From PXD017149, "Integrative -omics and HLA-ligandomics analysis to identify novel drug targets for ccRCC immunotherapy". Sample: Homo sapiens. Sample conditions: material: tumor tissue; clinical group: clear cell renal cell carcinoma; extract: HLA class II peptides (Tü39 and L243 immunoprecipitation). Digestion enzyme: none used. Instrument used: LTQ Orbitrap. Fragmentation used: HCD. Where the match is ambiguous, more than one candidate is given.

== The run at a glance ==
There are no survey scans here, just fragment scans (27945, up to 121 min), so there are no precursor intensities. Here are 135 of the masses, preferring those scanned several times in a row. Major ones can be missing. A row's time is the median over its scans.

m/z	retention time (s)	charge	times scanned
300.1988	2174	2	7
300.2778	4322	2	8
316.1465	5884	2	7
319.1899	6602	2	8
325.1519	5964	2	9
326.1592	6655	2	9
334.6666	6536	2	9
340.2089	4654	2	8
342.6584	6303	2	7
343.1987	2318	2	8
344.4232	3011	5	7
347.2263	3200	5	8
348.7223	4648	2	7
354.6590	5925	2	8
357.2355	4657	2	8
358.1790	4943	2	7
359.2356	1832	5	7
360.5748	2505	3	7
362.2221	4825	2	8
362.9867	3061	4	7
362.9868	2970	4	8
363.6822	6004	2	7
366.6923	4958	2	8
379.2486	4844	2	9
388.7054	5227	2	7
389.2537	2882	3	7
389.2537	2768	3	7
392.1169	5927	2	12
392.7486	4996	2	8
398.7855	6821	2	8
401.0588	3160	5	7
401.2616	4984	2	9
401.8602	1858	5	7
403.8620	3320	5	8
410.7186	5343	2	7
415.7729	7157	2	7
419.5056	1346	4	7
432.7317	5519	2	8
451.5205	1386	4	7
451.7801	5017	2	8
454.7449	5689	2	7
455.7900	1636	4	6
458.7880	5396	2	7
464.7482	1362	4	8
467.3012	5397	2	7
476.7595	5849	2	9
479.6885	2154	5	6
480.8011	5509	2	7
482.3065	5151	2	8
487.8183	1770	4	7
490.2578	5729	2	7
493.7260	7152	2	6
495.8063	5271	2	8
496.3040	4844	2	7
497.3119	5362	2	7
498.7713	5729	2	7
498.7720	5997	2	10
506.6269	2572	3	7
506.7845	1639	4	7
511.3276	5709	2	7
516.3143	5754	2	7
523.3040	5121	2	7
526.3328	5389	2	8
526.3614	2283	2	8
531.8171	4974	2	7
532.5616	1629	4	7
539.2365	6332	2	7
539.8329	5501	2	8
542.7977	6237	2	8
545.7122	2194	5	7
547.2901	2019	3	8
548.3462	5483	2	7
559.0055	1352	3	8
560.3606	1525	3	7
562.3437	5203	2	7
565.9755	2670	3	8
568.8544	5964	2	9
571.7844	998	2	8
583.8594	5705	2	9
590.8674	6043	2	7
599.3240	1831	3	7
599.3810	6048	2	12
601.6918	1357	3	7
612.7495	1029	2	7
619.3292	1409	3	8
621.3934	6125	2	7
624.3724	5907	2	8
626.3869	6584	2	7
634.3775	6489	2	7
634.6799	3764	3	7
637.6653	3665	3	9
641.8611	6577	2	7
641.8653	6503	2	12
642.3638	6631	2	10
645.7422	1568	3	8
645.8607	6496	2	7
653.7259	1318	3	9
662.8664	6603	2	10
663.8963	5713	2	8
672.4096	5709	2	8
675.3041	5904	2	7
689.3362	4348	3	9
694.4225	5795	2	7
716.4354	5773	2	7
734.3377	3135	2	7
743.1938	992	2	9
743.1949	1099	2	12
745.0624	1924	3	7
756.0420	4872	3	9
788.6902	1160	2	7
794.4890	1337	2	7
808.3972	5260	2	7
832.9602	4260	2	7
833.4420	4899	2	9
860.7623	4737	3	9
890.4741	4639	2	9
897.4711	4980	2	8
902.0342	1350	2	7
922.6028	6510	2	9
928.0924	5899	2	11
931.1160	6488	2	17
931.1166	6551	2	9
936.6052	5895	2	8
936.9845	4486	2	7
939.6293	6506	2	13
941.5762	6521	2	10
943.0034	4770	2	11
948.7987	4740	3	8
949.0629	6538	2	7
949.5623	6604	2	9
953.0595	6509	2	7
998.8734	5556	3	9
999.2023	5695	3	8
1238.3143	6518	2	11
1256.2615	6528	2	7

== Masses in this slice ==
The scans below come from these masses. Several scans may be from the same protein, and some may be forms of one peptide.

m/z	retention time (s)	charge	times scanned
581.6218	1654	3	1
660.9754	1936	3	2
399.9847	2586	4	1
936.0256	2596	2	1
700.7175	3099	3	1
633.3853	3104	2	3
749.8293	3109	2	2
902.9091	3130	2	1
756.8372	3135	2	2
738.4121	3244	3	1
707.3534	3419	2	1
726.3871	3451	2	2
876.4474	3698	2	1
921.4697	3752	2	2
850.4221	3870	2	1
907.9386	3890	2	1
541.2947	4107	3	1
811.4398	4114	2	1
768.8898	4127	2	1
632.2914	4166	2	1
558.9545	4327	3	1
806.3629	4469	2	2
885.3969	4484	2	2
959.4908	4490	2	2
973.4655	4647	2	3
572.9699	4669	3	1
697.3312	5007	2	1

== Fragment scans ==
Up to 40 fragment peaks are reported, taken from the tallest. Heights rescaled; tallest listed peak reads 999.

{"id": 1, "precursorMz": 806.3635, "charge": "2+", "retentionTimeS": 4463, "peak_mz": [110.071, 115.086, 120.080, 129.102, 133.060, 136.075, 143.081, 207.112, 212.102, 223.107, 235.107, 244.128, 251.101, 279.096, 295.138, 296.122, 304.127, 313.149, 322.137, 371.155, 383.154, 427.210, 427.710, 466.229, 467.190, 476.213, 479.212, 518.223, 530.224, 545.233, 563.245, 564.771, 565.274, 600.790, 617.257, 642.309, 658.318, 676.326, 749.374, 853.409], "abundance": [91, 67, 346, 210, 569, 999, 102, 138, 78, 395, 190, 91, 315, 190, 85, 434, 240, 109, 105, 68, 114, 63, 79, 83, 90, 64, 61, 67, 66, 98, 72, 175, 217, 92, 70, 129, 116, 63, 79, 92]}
Explained peaks:
133.060  y1 +N
296.122  y2 +Y
383.154  y3 +S
530.224  y4 +F
617.257  y5 +S
143.081  b2 +AA
279.096  y2-17
212.102  b3-18
313.149  b4-18
476.213  b5-18
563.245  b6-18
676.326  b7-18
115.086  a2
207.112  int. SF-28
223.107  int. YS-28
235.107  int. SF
251.101  int. YS
304.127  int. SFS-18
322.137  int. SFS
479.212  int. YSID
120.080  F immonium
136.075  Y immonium
Potential peptides:
1) AASTYSIDSVSFSYN, probability 90%

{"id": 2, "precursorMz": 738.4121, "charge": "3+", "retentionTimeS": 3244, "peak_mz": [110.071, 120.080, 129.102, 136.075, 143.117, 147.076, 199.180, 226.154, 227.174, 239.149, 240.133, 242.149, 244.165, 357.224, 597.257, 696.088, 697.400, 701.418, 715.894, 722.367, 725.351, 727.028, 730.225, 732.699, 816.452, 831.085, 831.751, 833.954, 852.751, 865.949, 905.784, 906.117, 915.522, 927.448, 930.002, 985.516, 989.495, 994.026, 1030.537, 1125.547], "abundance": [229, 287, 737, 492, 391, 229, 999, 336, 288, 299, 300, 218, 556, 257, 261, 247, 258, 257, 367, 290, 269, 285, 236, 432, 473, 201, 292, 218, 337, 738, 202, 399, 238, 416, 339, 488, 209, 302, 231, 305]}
Explained peaks:
244.165  y2 +PK
701.418  y7
816.452  y8 +D
915.522  y9 +V
1030.537  y10 +D
865.949  y16^2
930.002  y17^2 +K
994.026  y18^2 +Q
227.174  b2 +II
129.102  y1-18
226.154  y2-18
242.149  y5-18^2
833.954  y16-64^2
199.180  a2
Potential peptides:
1) IIQKPKISM[Oxidation]QDVDLSLGSPK, probability 90%

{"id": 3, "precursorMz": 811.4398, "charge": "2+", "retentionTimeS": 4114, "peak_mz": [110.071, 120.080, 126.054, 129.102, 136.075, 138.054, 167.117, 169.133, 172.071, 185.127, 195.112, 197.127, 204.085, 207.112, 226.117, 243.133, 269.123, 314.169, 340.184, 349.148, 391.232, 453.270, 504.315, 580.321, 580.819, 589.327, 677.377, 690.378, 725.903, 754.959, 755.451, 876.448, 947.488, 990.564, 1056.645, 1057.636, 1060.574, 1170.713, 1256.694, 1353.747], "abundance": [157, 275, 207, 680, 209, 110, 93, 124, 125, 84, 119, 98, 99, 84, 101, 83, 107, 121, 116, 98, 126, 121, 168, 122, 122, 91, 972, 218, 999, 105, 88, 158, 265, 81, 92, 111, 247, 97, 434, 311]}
Explained peaks:
589.327  y6
690.378  y7 +T
876.448  y8 +W
947.488  y9 +A
1060.574  y10 +I
580.321  y11^2 +V
1256.694  y12 +P
1353.747  y13 +P
677.377  y13^2
725.903  y14^2 +P
172.071  b2 +GN
269.123  b3 +P
243.133  y2-17
349.148  b4-17
167.117  int. PP-28
169.133  int. PV-28
185.127  int. IA
195.112  int. PP
197.127  int. PV
391.232  int. PPPV
504.315  int. PPPVI
580.819  y11^2 M+1
Potential peptides:
1) GNPPPVIAWTKGGSQL, probability 99%

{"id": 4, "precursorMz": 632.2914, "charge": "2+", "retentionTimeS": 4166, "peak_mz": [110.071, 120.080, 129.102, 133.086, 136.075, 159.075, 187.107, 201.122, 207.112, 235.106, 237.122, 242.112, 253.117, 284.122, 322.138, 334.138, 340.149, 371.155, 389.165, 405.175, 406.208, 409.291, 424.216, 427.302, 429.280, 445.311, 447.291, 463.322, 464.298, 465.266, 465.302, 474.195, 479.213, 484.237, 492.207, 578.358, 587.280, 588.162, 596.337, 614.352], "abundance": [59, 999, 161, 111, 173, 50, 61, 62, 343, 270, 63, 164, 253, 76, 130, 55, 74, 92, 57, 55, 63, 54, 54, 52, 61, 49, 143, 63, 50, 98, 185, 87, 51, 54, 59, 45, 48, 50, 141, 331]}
Explained peaks:
253.117  y2 +FS
340.149  y3 +S
159.075  b2 +AS
235.106  y2-18
322.138  y3-18
242.112  b3-18
405.175  b4-18
492.207  b5-18
187.107  int. SV
201.122  int. SI
389.165  int. DSVS
479.213  int. YSID
120.080  F immonium
136.075  Y immonium
Potential peptides:
1) ASTYSIDSVSFS, probability 90%

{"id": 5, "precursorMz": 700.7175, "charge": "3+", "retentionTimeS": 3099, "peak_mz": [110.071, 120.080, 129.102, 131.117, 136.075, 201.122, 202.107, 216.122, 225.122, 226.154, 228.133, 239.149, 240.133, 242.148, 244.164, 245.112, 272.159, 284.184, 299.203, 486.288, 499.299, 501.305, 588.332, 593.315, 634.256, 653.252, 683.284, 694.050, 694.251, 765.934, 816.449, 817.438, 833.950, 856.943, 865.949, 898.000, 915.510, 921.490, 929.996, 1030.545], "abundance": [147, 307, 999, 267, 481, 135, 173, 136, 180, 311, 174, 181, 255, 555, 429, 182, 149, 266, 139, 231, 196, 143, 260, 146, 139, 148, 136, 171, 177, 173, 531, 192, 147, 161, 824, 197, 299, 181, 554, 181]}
Against scan 2, the neutral mass is about 113.08 Da lighter. The peaks in common include scan 2's y2, y8, y9, y10, y16^2 and y17^2. Shifted by that mass: that scan's y7 to 588.332 (y6 here).
Explained peaks:
244.164  y2 +PK
501.305  y5 +LGS
588.332  y6 +S
816.449  y8 +DL
915.510  y9 +V
1030.545  y10 +D
865.949  y16^2
929.996  y17^2 +K
242.148  b2 +IQ
593.315  b10^2
129.102  y1-18
226.154  y2-18
833.950  y16-64^2
856.943  y16-18^2
898.000  y17-64^2
921.490  y17-17^2
225.122  b2-17
201.122  int. IS
Potential peptides:
1) IQKPKISM[Oxidation]QDVDLSLGSPK, probability 99%

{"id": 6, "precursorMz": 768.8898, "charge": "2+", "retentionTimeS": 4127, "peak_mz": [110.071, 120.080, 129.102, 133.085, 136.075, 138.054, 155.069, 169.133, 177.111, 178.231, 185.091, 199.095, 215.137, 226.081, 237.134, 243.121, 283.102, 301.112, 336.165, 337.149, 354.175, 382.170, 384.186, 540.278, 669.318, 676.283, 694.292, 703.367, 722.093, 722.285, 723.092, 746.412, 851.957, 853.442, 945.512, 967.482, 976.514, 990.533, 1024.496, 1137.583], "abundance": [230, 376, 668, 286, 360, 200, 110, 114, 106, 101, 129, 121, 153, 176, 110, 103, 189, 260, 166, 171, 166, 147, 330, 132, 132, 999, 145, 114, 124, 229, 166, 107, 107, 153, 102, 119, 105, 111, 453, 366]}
Explained peaks:
384.186  y3 +HVE
540.278  y5 +GV
669.318  y6 +E
853.442  y8 +AL
967.482  y9 +N
1024.496  y10 +G
1137.583  y11 +L
301.112  b3 +ENG
226.081  b2-18
283.102  b3-18
382.170  b4-18
110.071  H immonium
Potential peptides:
1) ENGVLGNALEGVHVE, probability 99%

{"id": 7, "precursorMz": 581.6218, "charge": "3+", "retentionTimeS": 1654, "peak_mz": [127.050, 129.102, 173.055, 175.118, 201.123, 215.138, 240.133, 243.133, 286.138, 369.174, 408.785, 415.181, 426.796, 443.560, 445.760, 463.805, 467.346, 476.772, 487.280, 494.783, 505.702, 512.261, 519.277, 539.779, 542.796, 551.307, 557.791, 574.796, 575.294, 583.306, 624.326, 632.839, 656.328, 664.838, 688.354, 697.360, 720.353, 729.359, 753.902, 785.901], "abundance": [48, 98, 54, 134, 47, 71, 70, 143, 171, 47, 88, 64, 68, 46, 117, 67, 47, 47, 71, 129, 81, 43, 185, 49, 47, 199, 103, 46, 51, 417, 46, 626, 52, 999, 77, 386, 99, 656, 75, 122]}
Explained peaks:
175.118  y1 +R
445.760  y8^2
519.277  y9^2 +M[Oxidation]
583.306  y10^2 +Q
664.838  y11^2 +Y
729.359  y12^2 +E
785.901  y13^2 +L
173.055  b2 +GD
286.138  b3 +L
415.181  b4 +E
487.280  y9-64^2
551.307  y10-64^2
574.796  y10-17^2
632.839  y11-64^2
656.328  y11-17^2
697.360  y12-64^2
720.353  y12-18^2
753.902  y13-64^2
215.138  int. LE-28
243.133  int. LE
575.294  y10-17^2 M+1
Potential peptides:
1) GDLEYQM[Oxidation]STTARAKR, probability 99%

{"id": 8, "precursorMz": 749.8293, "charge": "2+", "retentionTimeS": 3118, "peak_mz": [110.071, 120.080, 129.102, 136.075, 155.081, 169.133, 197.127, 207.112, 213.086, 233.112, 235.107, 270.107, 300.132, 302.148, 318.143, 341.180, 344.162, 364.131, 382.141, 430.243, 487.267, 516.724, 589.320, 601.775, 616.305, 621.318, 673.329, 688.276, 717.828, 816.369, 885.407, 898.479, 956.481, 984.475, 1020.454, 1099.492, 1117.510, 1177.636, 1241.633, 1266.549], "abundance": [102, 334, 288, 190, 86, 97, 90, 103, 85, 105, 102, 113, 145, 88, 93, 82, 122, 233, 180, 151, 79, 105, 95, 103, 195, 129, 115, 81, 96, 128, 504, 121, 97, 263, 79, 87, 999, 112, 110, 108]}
Explained peaks:
233.112  y2 +VD
688.276  y7
816.369  y8 +K
1020.454  y10 +GF
1117.510  y11 +P
235.107  b2 +FS
382.141  b3 +M[Oxidation]
1266.549  b12
1099.492  y11-18
318.143  b3-64
364.131  b3-18
207.112  a2
717.828  precursor-64^2
270.107  int. GPD
302.148  int. PGF
430.243  int. PGFK
487.267  int. PGFKG
616.305  int. PGFKGE
120.080  F immonium
Potential peptides:
1) FSM[Oxidation]PGFKGEGPDVD, probability 90%

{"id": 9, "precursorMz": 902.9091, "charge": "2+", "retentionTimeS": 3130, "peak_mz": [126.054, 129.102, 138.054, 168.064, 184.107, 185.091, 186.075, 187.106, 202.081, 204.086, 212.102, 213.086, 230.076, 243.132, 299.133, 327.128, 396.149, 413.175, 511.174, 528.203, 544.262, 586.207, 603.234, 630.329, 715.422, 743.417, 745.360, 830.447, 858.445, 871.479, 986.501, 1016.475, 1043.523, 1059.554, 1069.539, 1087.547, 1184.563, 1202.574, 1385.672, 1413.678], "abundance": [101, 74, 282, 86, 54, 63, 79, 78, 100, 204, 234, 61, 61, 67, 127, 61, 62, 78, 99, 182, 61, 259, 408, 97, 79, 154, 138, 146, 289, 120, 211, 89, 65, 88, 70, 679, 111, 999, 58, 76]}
Explained peaks:
603.234  y6
213.086  b2 +DP
745.360  b7
858.445  b8 +I
986.501  b9 +Q
1087.547  b10 +T
1202.574  b11 +D
1413.678  b13 +PN
586.207  y6-17
1069.539  b10-18
1184.563  b11-18
185.091  a2
830.447  a8
1059.554  a10
1385.672  a13
184.107  int. PN-28
202.081  int. NS
212.102  int. PN
230.076  int. ND
299.133  int. PNS
327.128  int. DPN
413.175  int. PNSN
528.203  int. PNSND
630.329  int. PTGRFA
Potential peptides:
1) DPTGRFAIQTDPNSNDG, probability 90%

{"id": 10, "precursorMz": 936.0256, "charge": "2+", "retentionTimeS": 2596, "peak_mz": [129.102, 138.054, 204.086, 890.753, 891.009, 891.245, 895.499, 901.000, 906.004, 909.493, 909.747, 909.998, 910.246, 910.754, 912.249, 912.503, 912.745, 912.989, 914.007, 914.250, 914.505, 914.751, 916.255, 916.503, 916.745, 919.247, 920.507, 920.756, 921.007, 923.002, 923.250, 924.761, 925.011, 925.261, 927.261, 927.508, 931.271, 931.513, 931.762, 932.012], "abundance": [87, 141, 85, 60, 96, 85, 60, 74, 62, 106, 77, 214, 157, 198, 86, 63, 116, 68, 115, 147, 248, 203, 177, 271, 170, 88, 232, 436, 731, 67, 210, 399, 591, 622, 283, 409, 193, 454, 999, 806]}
Explained peaks: -
Potential peptides: no confident match

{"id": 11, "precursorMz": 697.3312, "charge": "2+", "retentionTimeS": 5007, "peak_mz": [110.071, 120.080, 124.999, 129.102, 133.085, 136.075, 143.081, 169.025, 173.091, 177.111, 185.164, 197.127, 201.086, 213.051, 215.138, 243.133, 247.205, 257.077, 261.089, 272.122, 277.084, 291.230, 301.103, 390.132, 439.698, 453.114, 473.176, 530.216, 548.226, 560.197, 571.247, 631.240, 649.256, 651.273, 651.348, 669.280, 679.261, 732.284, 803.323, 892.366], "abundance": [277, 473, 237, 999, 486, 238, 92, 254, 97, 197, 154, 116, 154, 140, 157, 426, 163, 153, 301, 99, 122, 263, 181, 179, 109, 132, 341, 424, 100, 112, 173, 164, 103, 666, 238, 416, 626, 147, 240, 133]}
Explained peaks:
261.089  b2 +[Acetyl]-AM[Oxidation]
390.132  b3 +E
649.256  b6 +STA
892.366  b9 +TAA
243.133  y2-18
560.197  b5-18
631.240  b6-18
732.284  b7-18
803.323  b8-18
Potential peptides:
1) [Acetyl]-AM[Oxidation]ESTATAAVAAEL, probability 90%

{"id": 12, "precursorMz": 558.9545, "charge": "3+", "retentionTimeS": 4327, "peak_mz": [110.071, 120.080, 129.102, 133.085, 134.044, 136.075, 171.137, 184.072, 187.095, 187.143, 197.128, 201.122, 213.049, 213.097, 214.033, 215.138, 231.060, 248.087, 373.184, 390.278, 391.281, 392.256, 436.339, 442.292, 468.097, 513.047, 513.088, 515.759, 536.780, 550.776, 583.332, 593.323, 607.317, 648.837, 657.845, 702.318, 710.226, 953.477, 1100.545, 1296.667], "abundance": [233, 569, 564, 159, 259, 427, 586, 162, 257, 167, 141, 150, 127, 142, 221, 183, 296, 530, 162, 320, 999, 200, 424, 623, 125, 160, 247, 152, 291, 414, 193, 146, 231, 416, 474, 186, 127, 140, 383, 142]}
Explained peaks:
134.044  y1 +D
248.087  y2 +N
583.332  b5
953.477  b9
1100.545  b10 +F
550.776  b10^2
607.317  b11^2 +L
657.845  b12^2 +T
231.060  y2-17
1296.667  b12-18
648.837  b12-18^2
110.071  H immonium
120.080  F immonium
Potential peptides:
1) GKFHISPEGFLTIND, probability 98%

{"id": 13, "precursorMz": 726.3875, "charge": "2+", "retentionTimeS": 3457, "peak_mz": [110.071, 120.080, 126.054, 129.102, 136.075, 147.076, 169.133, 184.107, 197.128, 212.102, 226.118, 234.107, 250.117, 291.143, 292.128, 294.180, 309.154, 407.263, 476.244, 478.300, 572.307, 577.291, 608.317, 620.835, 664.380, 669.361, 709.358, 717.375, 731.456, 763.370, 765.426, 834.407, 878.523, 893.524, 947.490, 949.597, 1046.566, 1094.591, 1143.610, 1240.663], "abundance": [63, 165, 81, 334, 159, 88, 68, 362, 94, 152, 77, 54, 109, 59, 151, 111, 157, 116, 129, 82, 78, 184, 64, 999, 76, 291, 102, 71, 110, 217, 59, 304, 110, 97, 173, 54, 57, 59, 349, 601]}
Explained peaks:
147.076  y1 +Q
234.107  y2 +S
476.244  y5 +KGG
577.291  y6 +T
763.370  y7 +W
834.407  y8 +A
947.490  y9 +I
1046.566  y10 +V
1143.610  y11 +P
572.307  y11^2
1240.663  y12 +P
620.835  y12^2
669.361  y13^2 +P
212.102  b2 +NP
309.154  b3 +P
291.143  b3-18
292.128  b3-17
184.107  a2
717.375  precursor-18^2
169.133  int. PV-28
197.128  int. PV
294.180  int. PPV
407.263  int. PPVI
478.300  int. PPVIA
664.380  int. PPVIAW
Potential peptides:
1) NPPPVIAWTKGGSQ, probability 99%

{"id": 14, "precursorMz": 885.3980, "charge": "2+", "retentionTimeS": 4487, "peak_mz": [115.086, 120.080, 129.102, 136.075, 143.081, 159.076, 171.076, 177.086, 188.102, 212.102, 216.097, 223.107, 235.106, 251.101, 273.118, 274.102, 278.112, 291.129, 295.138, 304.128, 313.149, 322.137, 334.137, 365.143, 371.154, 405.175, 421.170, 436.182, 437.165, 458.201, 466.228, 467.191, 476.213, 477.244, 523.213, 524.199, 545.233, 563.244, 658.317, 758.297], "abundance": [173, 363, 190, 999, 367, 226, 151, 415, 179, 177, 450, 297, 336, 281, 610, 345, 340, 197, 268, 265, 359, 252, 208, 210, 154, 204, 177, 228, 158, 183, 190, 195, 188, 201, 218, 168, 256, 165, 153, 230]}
Explained peaks:
177.086  y2 +TG
291.129  y3 +N
143.081  b2 +AA
159.076  y2-18
273.118  y3-18
274.102  y3-17
436.182  y4-18
437.165  y4-17
523.213  y5-18
524.199  y5-17
758.297  y7-17
212.102  b3-18
313.149  b4-18
476.213  b5-18
563.244  b6-18
115.086  a2
188.102  int. NT-28
216.097  int. NT
223.107  int. YS-28
235.106  int. SF
251.101  int. YS
278.112  int. YN
365.143  int. SYN
120.080  F immonium
136.075  Y immonium
Potential peptides:
1) AASTYSIDSVSFSYNTG, probability 60%

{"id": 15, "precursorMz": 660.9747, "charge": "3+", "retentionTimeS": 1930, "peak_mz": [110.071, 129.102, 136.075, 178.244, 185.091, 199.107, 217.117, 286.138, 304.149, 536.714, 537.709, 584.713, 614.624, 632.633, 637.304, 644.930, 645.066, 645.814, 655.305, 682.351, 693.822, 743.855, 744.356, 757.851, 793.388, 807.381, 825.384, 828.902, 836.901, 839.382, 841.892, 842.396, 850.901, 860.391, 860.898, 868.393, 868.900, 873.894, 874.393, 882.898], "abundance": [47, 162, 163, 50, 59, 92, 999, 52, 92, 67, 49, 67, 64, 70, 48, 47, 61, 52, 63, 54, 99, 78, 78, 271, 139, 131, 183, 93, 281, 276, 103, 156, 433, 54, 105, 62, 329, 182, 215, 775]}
Explained peaks:
217.117  y2 +PT
304.149  y3 +S
682.351  b6
693.822  b12^2
757.851  b13^2 +Q
839.382  b14^2 +Y
882.898  b15^2 +S
199.107  y2-18
286.138  y3-18
873.894  b15-18^2
185.091  int. SP
136.075  Y immonium
874.393  b15-18^2 M+1
Potential peptides:
1) VPERAESRAM[Oxidation]ENQYSPT, probability 90%

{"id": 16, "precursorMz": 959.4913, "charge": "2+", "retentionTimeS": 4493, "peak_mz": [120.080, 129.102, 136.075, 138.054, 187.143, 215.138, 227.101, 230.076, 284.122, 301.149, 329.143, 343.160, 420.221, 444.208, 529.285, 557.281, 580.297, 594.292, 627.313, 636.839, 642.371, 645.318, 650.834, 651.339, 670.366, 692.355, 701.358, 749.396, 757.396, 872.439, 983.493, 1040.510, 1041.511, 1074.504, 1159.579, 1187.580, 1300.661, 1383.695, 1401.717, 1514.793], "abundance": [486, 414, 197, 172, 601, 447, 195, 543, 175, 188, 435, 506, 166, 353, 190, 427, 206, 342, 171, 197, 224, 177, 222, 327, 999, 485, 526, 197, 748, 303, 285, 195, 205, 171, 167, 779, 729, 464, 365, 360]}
Explained peaks:
420.221  b4
557.281  b5 +H
670.366  b6 +I
757.396  b7 +S
983.493  b9 +PE
1040.510  b10 +G
1187.580  b11 +F
594.292  b11^2
1300.661  b12 +L
650.834  b12^2
1401.717  b13 +T
701.358  b13^2
1514.793  b14 +I
872.439  b16^2 +ND
1383.695  b13-18
692.355  b13-18^2
749.396  b14-17^2
529.285  a5
642.371  a6
1159.579  a11
187.143  int. LT-28
215.138  int. LT
227.101  int. PE
230.076  int. ND
284.122  int. PEG
329.143  int. NDV
343.160  int. IND
444.208  int. TIND
645.318  int. PEGFLT
120.080  F immonium
651.339  b12^2 M+1
1041.511  b10 M+1
Potential peptides:
1) SGKFHISPEGFLTINDVG, probability 99%

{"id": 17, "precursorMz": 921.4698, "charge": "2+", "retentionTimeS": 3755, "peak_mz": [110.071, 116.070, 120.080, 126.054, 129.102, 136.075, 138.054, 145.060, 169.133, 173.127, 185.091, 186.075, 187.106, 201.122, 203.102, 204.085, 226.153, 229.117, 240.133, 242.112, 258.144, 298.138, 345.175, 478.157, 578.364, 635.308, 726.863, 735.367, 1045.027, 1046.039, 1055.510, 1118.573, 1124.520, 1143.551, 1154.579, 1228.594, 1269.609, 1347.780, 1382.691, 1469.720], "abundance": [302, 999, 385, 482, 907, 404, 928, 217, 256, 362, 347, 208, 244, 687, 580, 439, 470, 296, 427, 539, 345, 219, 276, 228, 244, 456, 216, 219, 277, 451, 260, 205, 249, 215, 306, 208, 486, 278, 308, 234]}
Explained peaks:
116.070  y1 +P
203.102  y2 +S
240.133  b2 +[Gln->pyro-Glu]-QK
578.364  b5 +PKI
1055.510  b9
1154.579  b10 +V
1269.609  b11 +D
635.308  b11^2
1382.691  b12 +L
1469.720  b13 +S
735.367  b13^2
185.091  y2-18
242.112  y3-18
258.144  int. SLG
345.175  int. SLGS
478.157  int. SM[Oxidation]QD
Potential peptides:
1) [Gln->pyro-Glu]-QKPKISM[Oxidation]QDVDLSLGSP, probability 99%

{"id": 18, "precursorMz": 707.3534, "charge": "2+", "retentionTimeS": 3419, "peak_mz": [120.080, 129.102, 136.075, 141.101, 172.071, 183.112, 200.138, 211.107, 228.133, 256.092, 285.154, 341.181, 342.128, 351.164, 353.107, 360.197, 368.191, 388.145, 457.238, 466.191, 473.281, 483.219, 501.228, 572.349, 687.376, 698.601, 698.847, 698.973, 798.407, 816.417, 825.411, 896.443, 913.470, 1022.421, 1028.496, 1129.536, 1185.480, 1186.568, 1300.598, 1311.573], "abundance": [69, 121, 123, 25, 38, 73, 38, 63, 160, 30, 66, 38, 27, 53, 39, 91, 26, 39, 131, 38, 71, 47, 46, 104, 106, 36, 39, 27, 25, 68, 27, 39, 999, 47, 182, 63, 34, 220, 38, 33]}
Explained peaks:
360.197  y3 +RNA
473.281  y4 +I
572.349  y5 +V
687.376  y6 +D
816.417  y7 +E
913.470  y8 +P
457.238  y8^2
1028.496  y9 +D
1129.536  y10 +T
1186.568  y11 +G
1300.598  y12 +N
228.133  b2 +LN
285.154  b3 +G
501.228  b5 +TD
798.407  y7-18
896.443  y8-17
211.107  b2-17
368.191  b4-18
483.219  b5-18
200.138  a2
172.071  int. NG
342.128  int. DPE
388.145  int. NGTD
Potential peptides:
1) LNGTDPEDVIRNA, probability 99%

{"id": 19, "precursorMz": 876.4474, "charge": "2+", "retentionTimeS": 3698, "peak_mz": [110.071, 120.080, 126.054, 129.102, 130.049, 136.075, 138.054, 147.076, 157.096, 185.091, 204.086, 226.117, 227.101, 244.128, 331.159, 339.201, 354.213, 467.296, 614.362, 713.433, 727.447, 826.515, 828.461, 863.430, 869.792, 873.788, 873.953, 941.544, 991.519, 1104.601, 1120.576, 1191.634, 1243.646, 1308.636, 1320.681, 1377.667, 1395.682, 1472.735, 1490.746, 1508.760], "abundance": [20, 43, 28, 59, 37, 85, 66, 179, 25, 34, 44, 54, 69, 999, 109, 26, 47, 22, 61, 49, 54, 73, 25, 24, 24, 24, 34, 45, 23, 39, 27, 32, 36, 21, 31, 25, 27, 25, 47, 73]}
Explained peaks:
147.076  y1 +Q
244.128  y2 +P
331.159  y3 +S
339.201  b3 +IPQ
467.296  b4 +K
614.362  b5 +F
727.447  b6 +I
826.515  b7 +V
941.544  b8 +D
1104.601  b9 +Y
1191.634  b10 +S
1320.681  b11 +E
1508.760  b13 +TS
130.049  y1-17
226.117  y2-18
227.101  y2-17
1395.682  y12-18
1490.746  b13-18
157.096  int. SP-28
185.091  int. SP
354.213  int. PQK
713.433  int. PQKFIV
120.080  F immonium
136.075  Y immonium
Potential peptides:
1) IPQKFIVDYSETSPQ, probability 99%

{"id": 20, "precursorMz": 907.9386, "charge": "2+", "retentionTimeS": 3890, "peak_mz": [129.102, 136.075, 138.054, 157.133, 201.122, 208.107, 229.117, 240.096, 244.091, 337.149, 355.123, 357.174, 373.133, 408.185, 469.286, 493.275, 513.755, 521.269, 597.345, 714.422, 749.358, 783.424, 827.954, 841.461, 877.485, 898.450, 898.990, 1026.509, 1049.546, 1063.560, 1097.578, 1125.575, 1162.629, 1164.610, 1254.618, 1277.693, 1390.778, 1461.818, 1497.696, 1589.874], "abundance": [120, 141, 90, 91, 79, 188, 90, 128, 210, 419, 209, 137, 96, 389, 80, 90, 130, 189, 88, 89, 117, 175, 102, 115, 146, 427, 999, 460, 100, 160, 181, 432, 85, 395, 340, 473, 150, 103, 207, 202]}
Explained peaks:
469.286  b4
597.345  b5 +Q
783.424  b6 +W
898.450  b7 +D
1026.509  b8 +Q
513.755  b8^2
1125.575  b9 +V
1254.618  b10 +E
1497.696  b12 +QD
749.358  b12^2
157.133  a2
1097.578  a9
355.123  int. EQD-18
357.174  int. QVE
373.133  int. EQD
Potential peptides:
1) ALQRQWDQVEQDLAD, probability 99%
Probably mixed in: QPQAIITWYKRGGSLP (2+, m/z 908.00): y7 714.422, y8 877.485, y9 1063.560, y10 1164.610, y11 1277.693, y12 1390.778, y13 1461.818, y14 1589.874

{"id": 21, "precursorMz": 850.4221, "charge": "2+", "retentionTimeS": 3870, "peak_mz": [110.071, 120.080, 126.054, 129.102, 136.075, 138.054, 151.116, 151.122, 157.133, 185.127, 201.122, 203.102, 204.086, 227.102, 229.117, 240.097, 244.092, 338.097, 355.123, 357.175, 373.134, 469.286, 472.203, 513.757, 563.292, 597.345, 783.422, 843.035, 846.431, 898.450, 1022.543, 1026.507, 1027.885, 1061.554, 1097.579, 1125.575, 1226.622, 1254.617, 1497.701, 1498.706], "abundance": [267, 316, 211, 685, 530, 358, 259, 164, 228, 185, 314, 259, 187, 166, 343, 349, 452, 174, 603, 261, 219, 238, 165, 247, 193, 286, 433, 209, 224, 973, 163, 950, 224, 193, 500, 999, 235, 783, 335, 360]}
Relative to scan 20, the neutral mass is about 115.03 Da lighter. Shared peaks include scan 20's b5, b6, b7, b8, b8^2, b9, b10 and b12.
Explained peaks:
185.127  b2 +AL
469.286  b4 +QR
597.345  b5 +Q
783.422  b6 +W
898.450  b7 +D
1026.507  b8 +Q
513.757  b8^2
1125.575  b9 +V
563.292  b9^2
1254.617  b10 +E
1497.701  b12 +QD
157.133  a2
1097.579  a9
1226.622  a10
201.122  int. VE-28
229.117  int. VE
244.092  int. DQ
355.123  int. EQD-18
357.175  int. QVE
373.134  int. EQD
472.203  int. DQVE
1498.706  b12 M+1
Potential peptides:
1) ALQRQWDQVEQDLA, probability 99%

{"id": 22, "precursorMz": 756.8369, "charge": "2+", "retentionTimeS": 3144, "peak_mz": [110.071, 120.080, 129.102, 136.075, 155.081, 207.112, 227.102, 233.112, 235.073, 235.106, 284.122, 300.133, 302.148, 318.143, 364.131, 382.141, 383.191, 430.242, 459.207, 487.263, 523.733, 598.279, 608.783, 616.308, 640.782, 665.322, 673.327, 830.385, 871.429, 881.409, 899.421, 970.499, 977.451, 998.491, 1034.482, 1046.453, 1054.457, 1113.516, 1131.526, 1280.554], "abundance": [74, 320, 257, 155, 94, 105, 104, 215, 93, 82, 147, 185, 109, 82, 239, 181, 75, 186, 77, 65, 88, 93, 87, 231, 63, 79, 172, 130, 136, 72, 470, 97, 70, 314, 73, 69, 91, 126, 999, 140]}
Explained peaks:
233.112  y2 +VD
459.207  y4 +PE
830.385  y8
977.451  y9 +F
1034.482  y10 +G
1131.526  y11 +P
235.106  b2 +FS
382.141  b3 +M[Oxidation]
1054.457  b10
1280.554  b12 +PE
640.782  b12^2
1113.516  y11-18
318.143  b3-64
364.131  b3-18
207.112  a2
155.081  int. PG
227.102  int. PE
235.073  int. SM[Oxidation]
284.122  int. EGP
302.148  int. PGF
383.191  int. GPEV
430.242  int. PGFK
487.263  int. PGFKG
616.308  int. PGFKGE
120.080  F immonium
Potential peptides:
1) FSM[Oxidation]PGFKGEGPEVD, probability 99%

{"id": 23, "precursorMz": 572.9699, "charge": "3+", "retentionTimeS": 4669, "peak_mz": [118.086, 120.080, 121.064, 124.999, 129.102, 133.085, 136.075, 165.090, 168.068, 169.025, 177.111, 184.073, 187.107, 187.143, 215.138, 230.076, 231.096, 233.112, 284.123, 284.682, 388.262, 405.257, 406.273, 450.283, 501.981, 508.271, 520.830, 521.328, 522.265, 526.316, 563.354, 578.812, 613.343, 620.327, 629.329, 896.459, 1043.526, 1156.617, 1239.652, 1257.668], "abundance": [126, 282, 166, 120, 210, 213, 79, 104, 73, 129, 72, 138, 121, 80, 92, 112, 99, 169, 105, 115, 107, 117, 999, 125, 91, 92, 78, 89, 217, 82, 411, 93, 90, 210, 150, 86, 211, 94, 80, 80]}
Explained peaks:
118.086  y1 +V
233.112  y2 +D
526.316  b4
613.343  b5 +S
896.459  b8 +PEG
1043.526  b9 +F
522.265  b9^2
1156.617  b10 +L
578.812  b10^2
1257.668  b11 +T
629.329  b11^2
1239.652  b11-18
620.327  b11-18^2
284.123  int. PEG
120.080  F immonium
Potential peptides:
1) KFHISPEGFLTINDV, probability 99%

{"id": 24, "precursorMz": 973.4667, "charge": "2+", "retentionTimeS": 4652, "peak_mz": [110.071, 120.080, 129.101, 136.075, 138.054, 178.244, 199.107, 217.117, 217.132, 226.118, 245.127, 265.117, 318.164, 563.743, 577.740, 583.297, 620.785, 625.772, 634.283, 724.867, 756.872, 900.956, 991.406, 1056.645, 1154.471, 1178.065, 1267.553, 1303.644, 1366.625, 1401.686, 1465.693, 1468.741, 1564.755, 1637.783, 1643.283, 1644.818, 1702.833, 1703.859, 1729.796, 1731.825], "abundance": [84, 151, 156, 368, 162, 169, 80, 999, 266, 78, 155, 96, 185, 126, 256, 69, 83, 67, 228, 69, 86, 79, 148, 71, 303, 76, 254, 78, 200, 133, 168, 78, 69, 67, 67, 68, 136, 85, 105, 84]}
Explained peaks:
217.117  y2 +PT
318.164  y3 +T
991.406  b8
1154.471  b9 +Y
577.740  b9^2
1267.553  b10 +L
634.283  b10^2
1366.625  b11 +V
1465.693  b12 +V
1729.796  b14 +YT
199.107  y2-18
625.772  b10-17^2
1401.686  b12-64
1564.755  b13-64
265.117  int. YT
136.075  Y immonium
Potential peptides:
1) DNEM[Oxidation]RVTEYLVVYTPT, probability 90%

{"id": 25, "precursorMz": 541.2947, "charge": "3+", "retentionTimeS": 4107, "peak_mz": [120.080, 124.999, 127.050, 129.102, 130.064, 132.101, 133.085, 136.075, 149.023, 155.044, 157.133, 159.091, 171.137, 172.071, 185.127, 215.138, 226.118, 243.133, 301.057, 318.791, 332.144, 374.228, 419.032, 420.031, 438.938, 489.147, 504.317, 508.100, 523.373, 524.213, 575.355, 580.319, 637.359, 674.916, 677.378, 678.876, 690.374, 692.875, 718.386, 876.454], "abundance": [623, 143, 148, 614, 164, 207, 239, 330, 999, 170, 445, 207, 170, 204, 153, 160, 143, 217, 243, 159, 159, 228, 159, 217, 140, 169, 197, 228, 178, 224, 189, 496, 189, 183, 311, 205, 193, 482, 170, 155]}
The same neutral mass as scan 3, in a different charge state and at about the same time. Shared peaks include that scan's b2, y7, y8, y11^2 and y13^2.
Explained peaks:
132.101  y1 +L
690.374  y7
876.454  y8 +W
580.319  y11^2 +VIA
677.378  y13^2 +PP
172.071  b2 +GN
243.133  y2-17
155.044  b2-17
504.317  int. PPPVI
575.355  int. PPPVIA
159.091  W immonium
Potential peptides:
1) GNPPPVIAWTKGGSQL, probability 90%

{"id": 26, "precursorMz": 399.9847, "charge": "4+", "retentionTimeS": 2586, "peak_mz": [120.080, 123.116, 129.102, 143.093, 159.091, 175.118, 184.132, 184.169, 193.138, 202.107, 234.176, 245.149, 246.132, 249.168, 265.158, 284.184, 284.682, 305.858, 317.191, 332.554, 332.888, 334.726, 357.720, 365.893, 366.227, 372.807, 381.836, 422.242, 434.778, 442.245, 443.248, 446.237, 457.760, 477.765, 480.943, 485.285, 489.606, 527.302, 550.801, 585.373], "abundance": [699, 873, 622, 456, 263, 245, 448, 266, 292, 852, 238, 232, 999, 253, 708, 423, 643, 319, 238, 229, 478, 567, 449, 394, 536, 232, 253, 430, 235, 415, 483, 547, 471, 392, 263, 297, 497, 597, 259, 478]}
Explained peaks:
175.118  y1 +R
317.191  y3 +AA
357.720  y7^2
422.242  y8^2 +E
457.760  y9^2 +A
550.801  y10^2 +W
443.248  y12^3 +AR
249.168  b4^2
442.245  b7^2 +WAE
477.765  b8^2 +A
527.302  b9^2 +V
159.091  W immonium
Potential peptides:
1) LRARWAEAVARAAR, probability 99%

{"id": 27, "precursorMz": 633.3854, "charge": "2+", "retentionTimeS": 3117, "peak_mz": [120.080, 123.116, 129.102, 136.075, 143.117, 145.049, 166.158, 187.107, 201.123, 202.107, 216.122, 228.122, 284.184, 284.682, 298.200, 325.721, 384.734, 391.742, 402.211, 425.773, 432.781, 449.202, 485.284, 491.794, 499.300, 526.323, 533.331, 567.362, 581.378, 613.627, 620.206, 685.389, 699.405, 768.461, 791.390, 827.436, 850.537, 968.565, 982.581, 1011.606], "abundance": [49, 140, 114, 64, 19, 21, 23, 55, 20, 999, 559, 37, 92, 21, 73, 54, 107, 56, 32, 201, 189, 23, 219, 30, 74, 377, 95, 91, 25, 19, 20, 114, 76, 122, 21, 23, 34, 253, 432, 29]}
Explained peaks: -
Potential peptides: no peptide assigned

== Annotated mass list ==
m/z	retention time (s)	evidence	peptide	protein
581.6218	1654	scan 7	GDLEYQM[Oxidation]STTARAKR	JUP
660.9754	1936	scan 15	VPERAESRAM[Oxidation]ENQYSPT	CD93
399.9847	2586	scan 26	LRARWAEAVARAAR	EXOC3L2
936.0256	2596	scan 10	unlabelled	-
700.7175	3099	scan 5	IQKPKISM[Oxidation]QDVDLSLGSPK	AHNAK
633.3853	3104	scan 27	unlabelled	-
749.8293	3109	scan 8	FSM[Oxidation]PGFKGEGPDVD	AHNAK
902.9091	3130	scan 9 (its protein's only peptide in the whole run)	DPTGRFAIQTDPNSNDG	CDH2 (rests on one peptide)
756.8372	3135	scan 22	FSM[Oxidation]PGFKGEGPEVD	AHNAK
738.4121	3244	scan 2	IIQKPKISM[Oxidation]QDVDLSLGSPK	AHNAK
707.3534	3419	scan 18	LNGTDPEDVIRNA	MYL9 (or a close relative)
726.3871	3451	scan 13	NPPPVIAWTKGGSQ	PXDN
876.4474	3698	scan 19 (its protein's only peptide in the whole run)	IPQKFIVDYSETSPQ	CCL18 (rests on one peptide)
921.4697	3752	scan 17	[Gln->pyro-Glu]-QKPKISM[Oxidation]QDVDLSLGSP	AHNAK
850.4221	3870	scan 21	ALQRQWDQVEQDLA	GNPTG
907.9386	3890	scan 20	ALQRQWDQVEQDLAD	GNPTG
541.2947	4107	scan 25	GNPPPVIAWTKGGSQL	PXDN
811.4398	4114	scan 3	GNPPPVIAWTKGGSQL	PXDN
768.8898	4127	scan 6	ENGVLGNALEGVHVE	NASP
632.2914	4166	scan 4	ASTYSIDSVSFS	LAMP2
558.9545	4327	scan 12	GKFHISPEGFLTIND	PXDN
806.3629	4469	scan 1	AASTYSIDSVSFSYN	LAMP2
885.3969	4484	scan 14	AASTYSIDSVSFSYNTG (uncertain)	LAMP2, if the peptide is right
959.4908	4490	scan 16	SGKFHISPEGFLTINDVG	PXDN
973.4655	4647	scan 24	DNEM[Oxidation]RVTEYLVVYTPT	TNC
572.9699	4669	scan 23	KFHISPEGFLTINDV	PXDN
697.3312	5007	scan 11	[Acetyl]-AM[Oxidation]ESTATAAVAAEL	NASP

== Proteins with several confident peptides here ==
- Scans 1 and 4: 2 peptides of Lysosome-associated membrane glycoprotein 2 (LAMP2, P13473). These scans cover residues 105-119 of its 410 residues. Scan 14 may belong here too.
- Scans 2, 5, 8, 17 and 22: 5 peptides of Neuroblast differentiation-associated protein AHNAK (AHNAK, Q09666). These scans cover residues 494-513, 1390-1403 and 3030-3043 of its 5890 residues.
- Scans 3, 12, 13, 16, 23 and 25: 5 peptides of Peroxidasin homolog (PXDN, Q92626). These scans cover residues 458-473 and 568-585 of its 1479 residues.
- Scans 6 and 11: 2 peptides of Nuclear autoantigenic sperm protein (NASP, P49321). These scans cover residues 2-15 and 102-116 of its 788 residues.
- Scans 20 and 21: 2 peptides of N-acetylglucosamine-1-phosphotransferase subunit gamma (GNPTG, Q9UJJ9). These scans cover residues 183-197 of its 305 residues.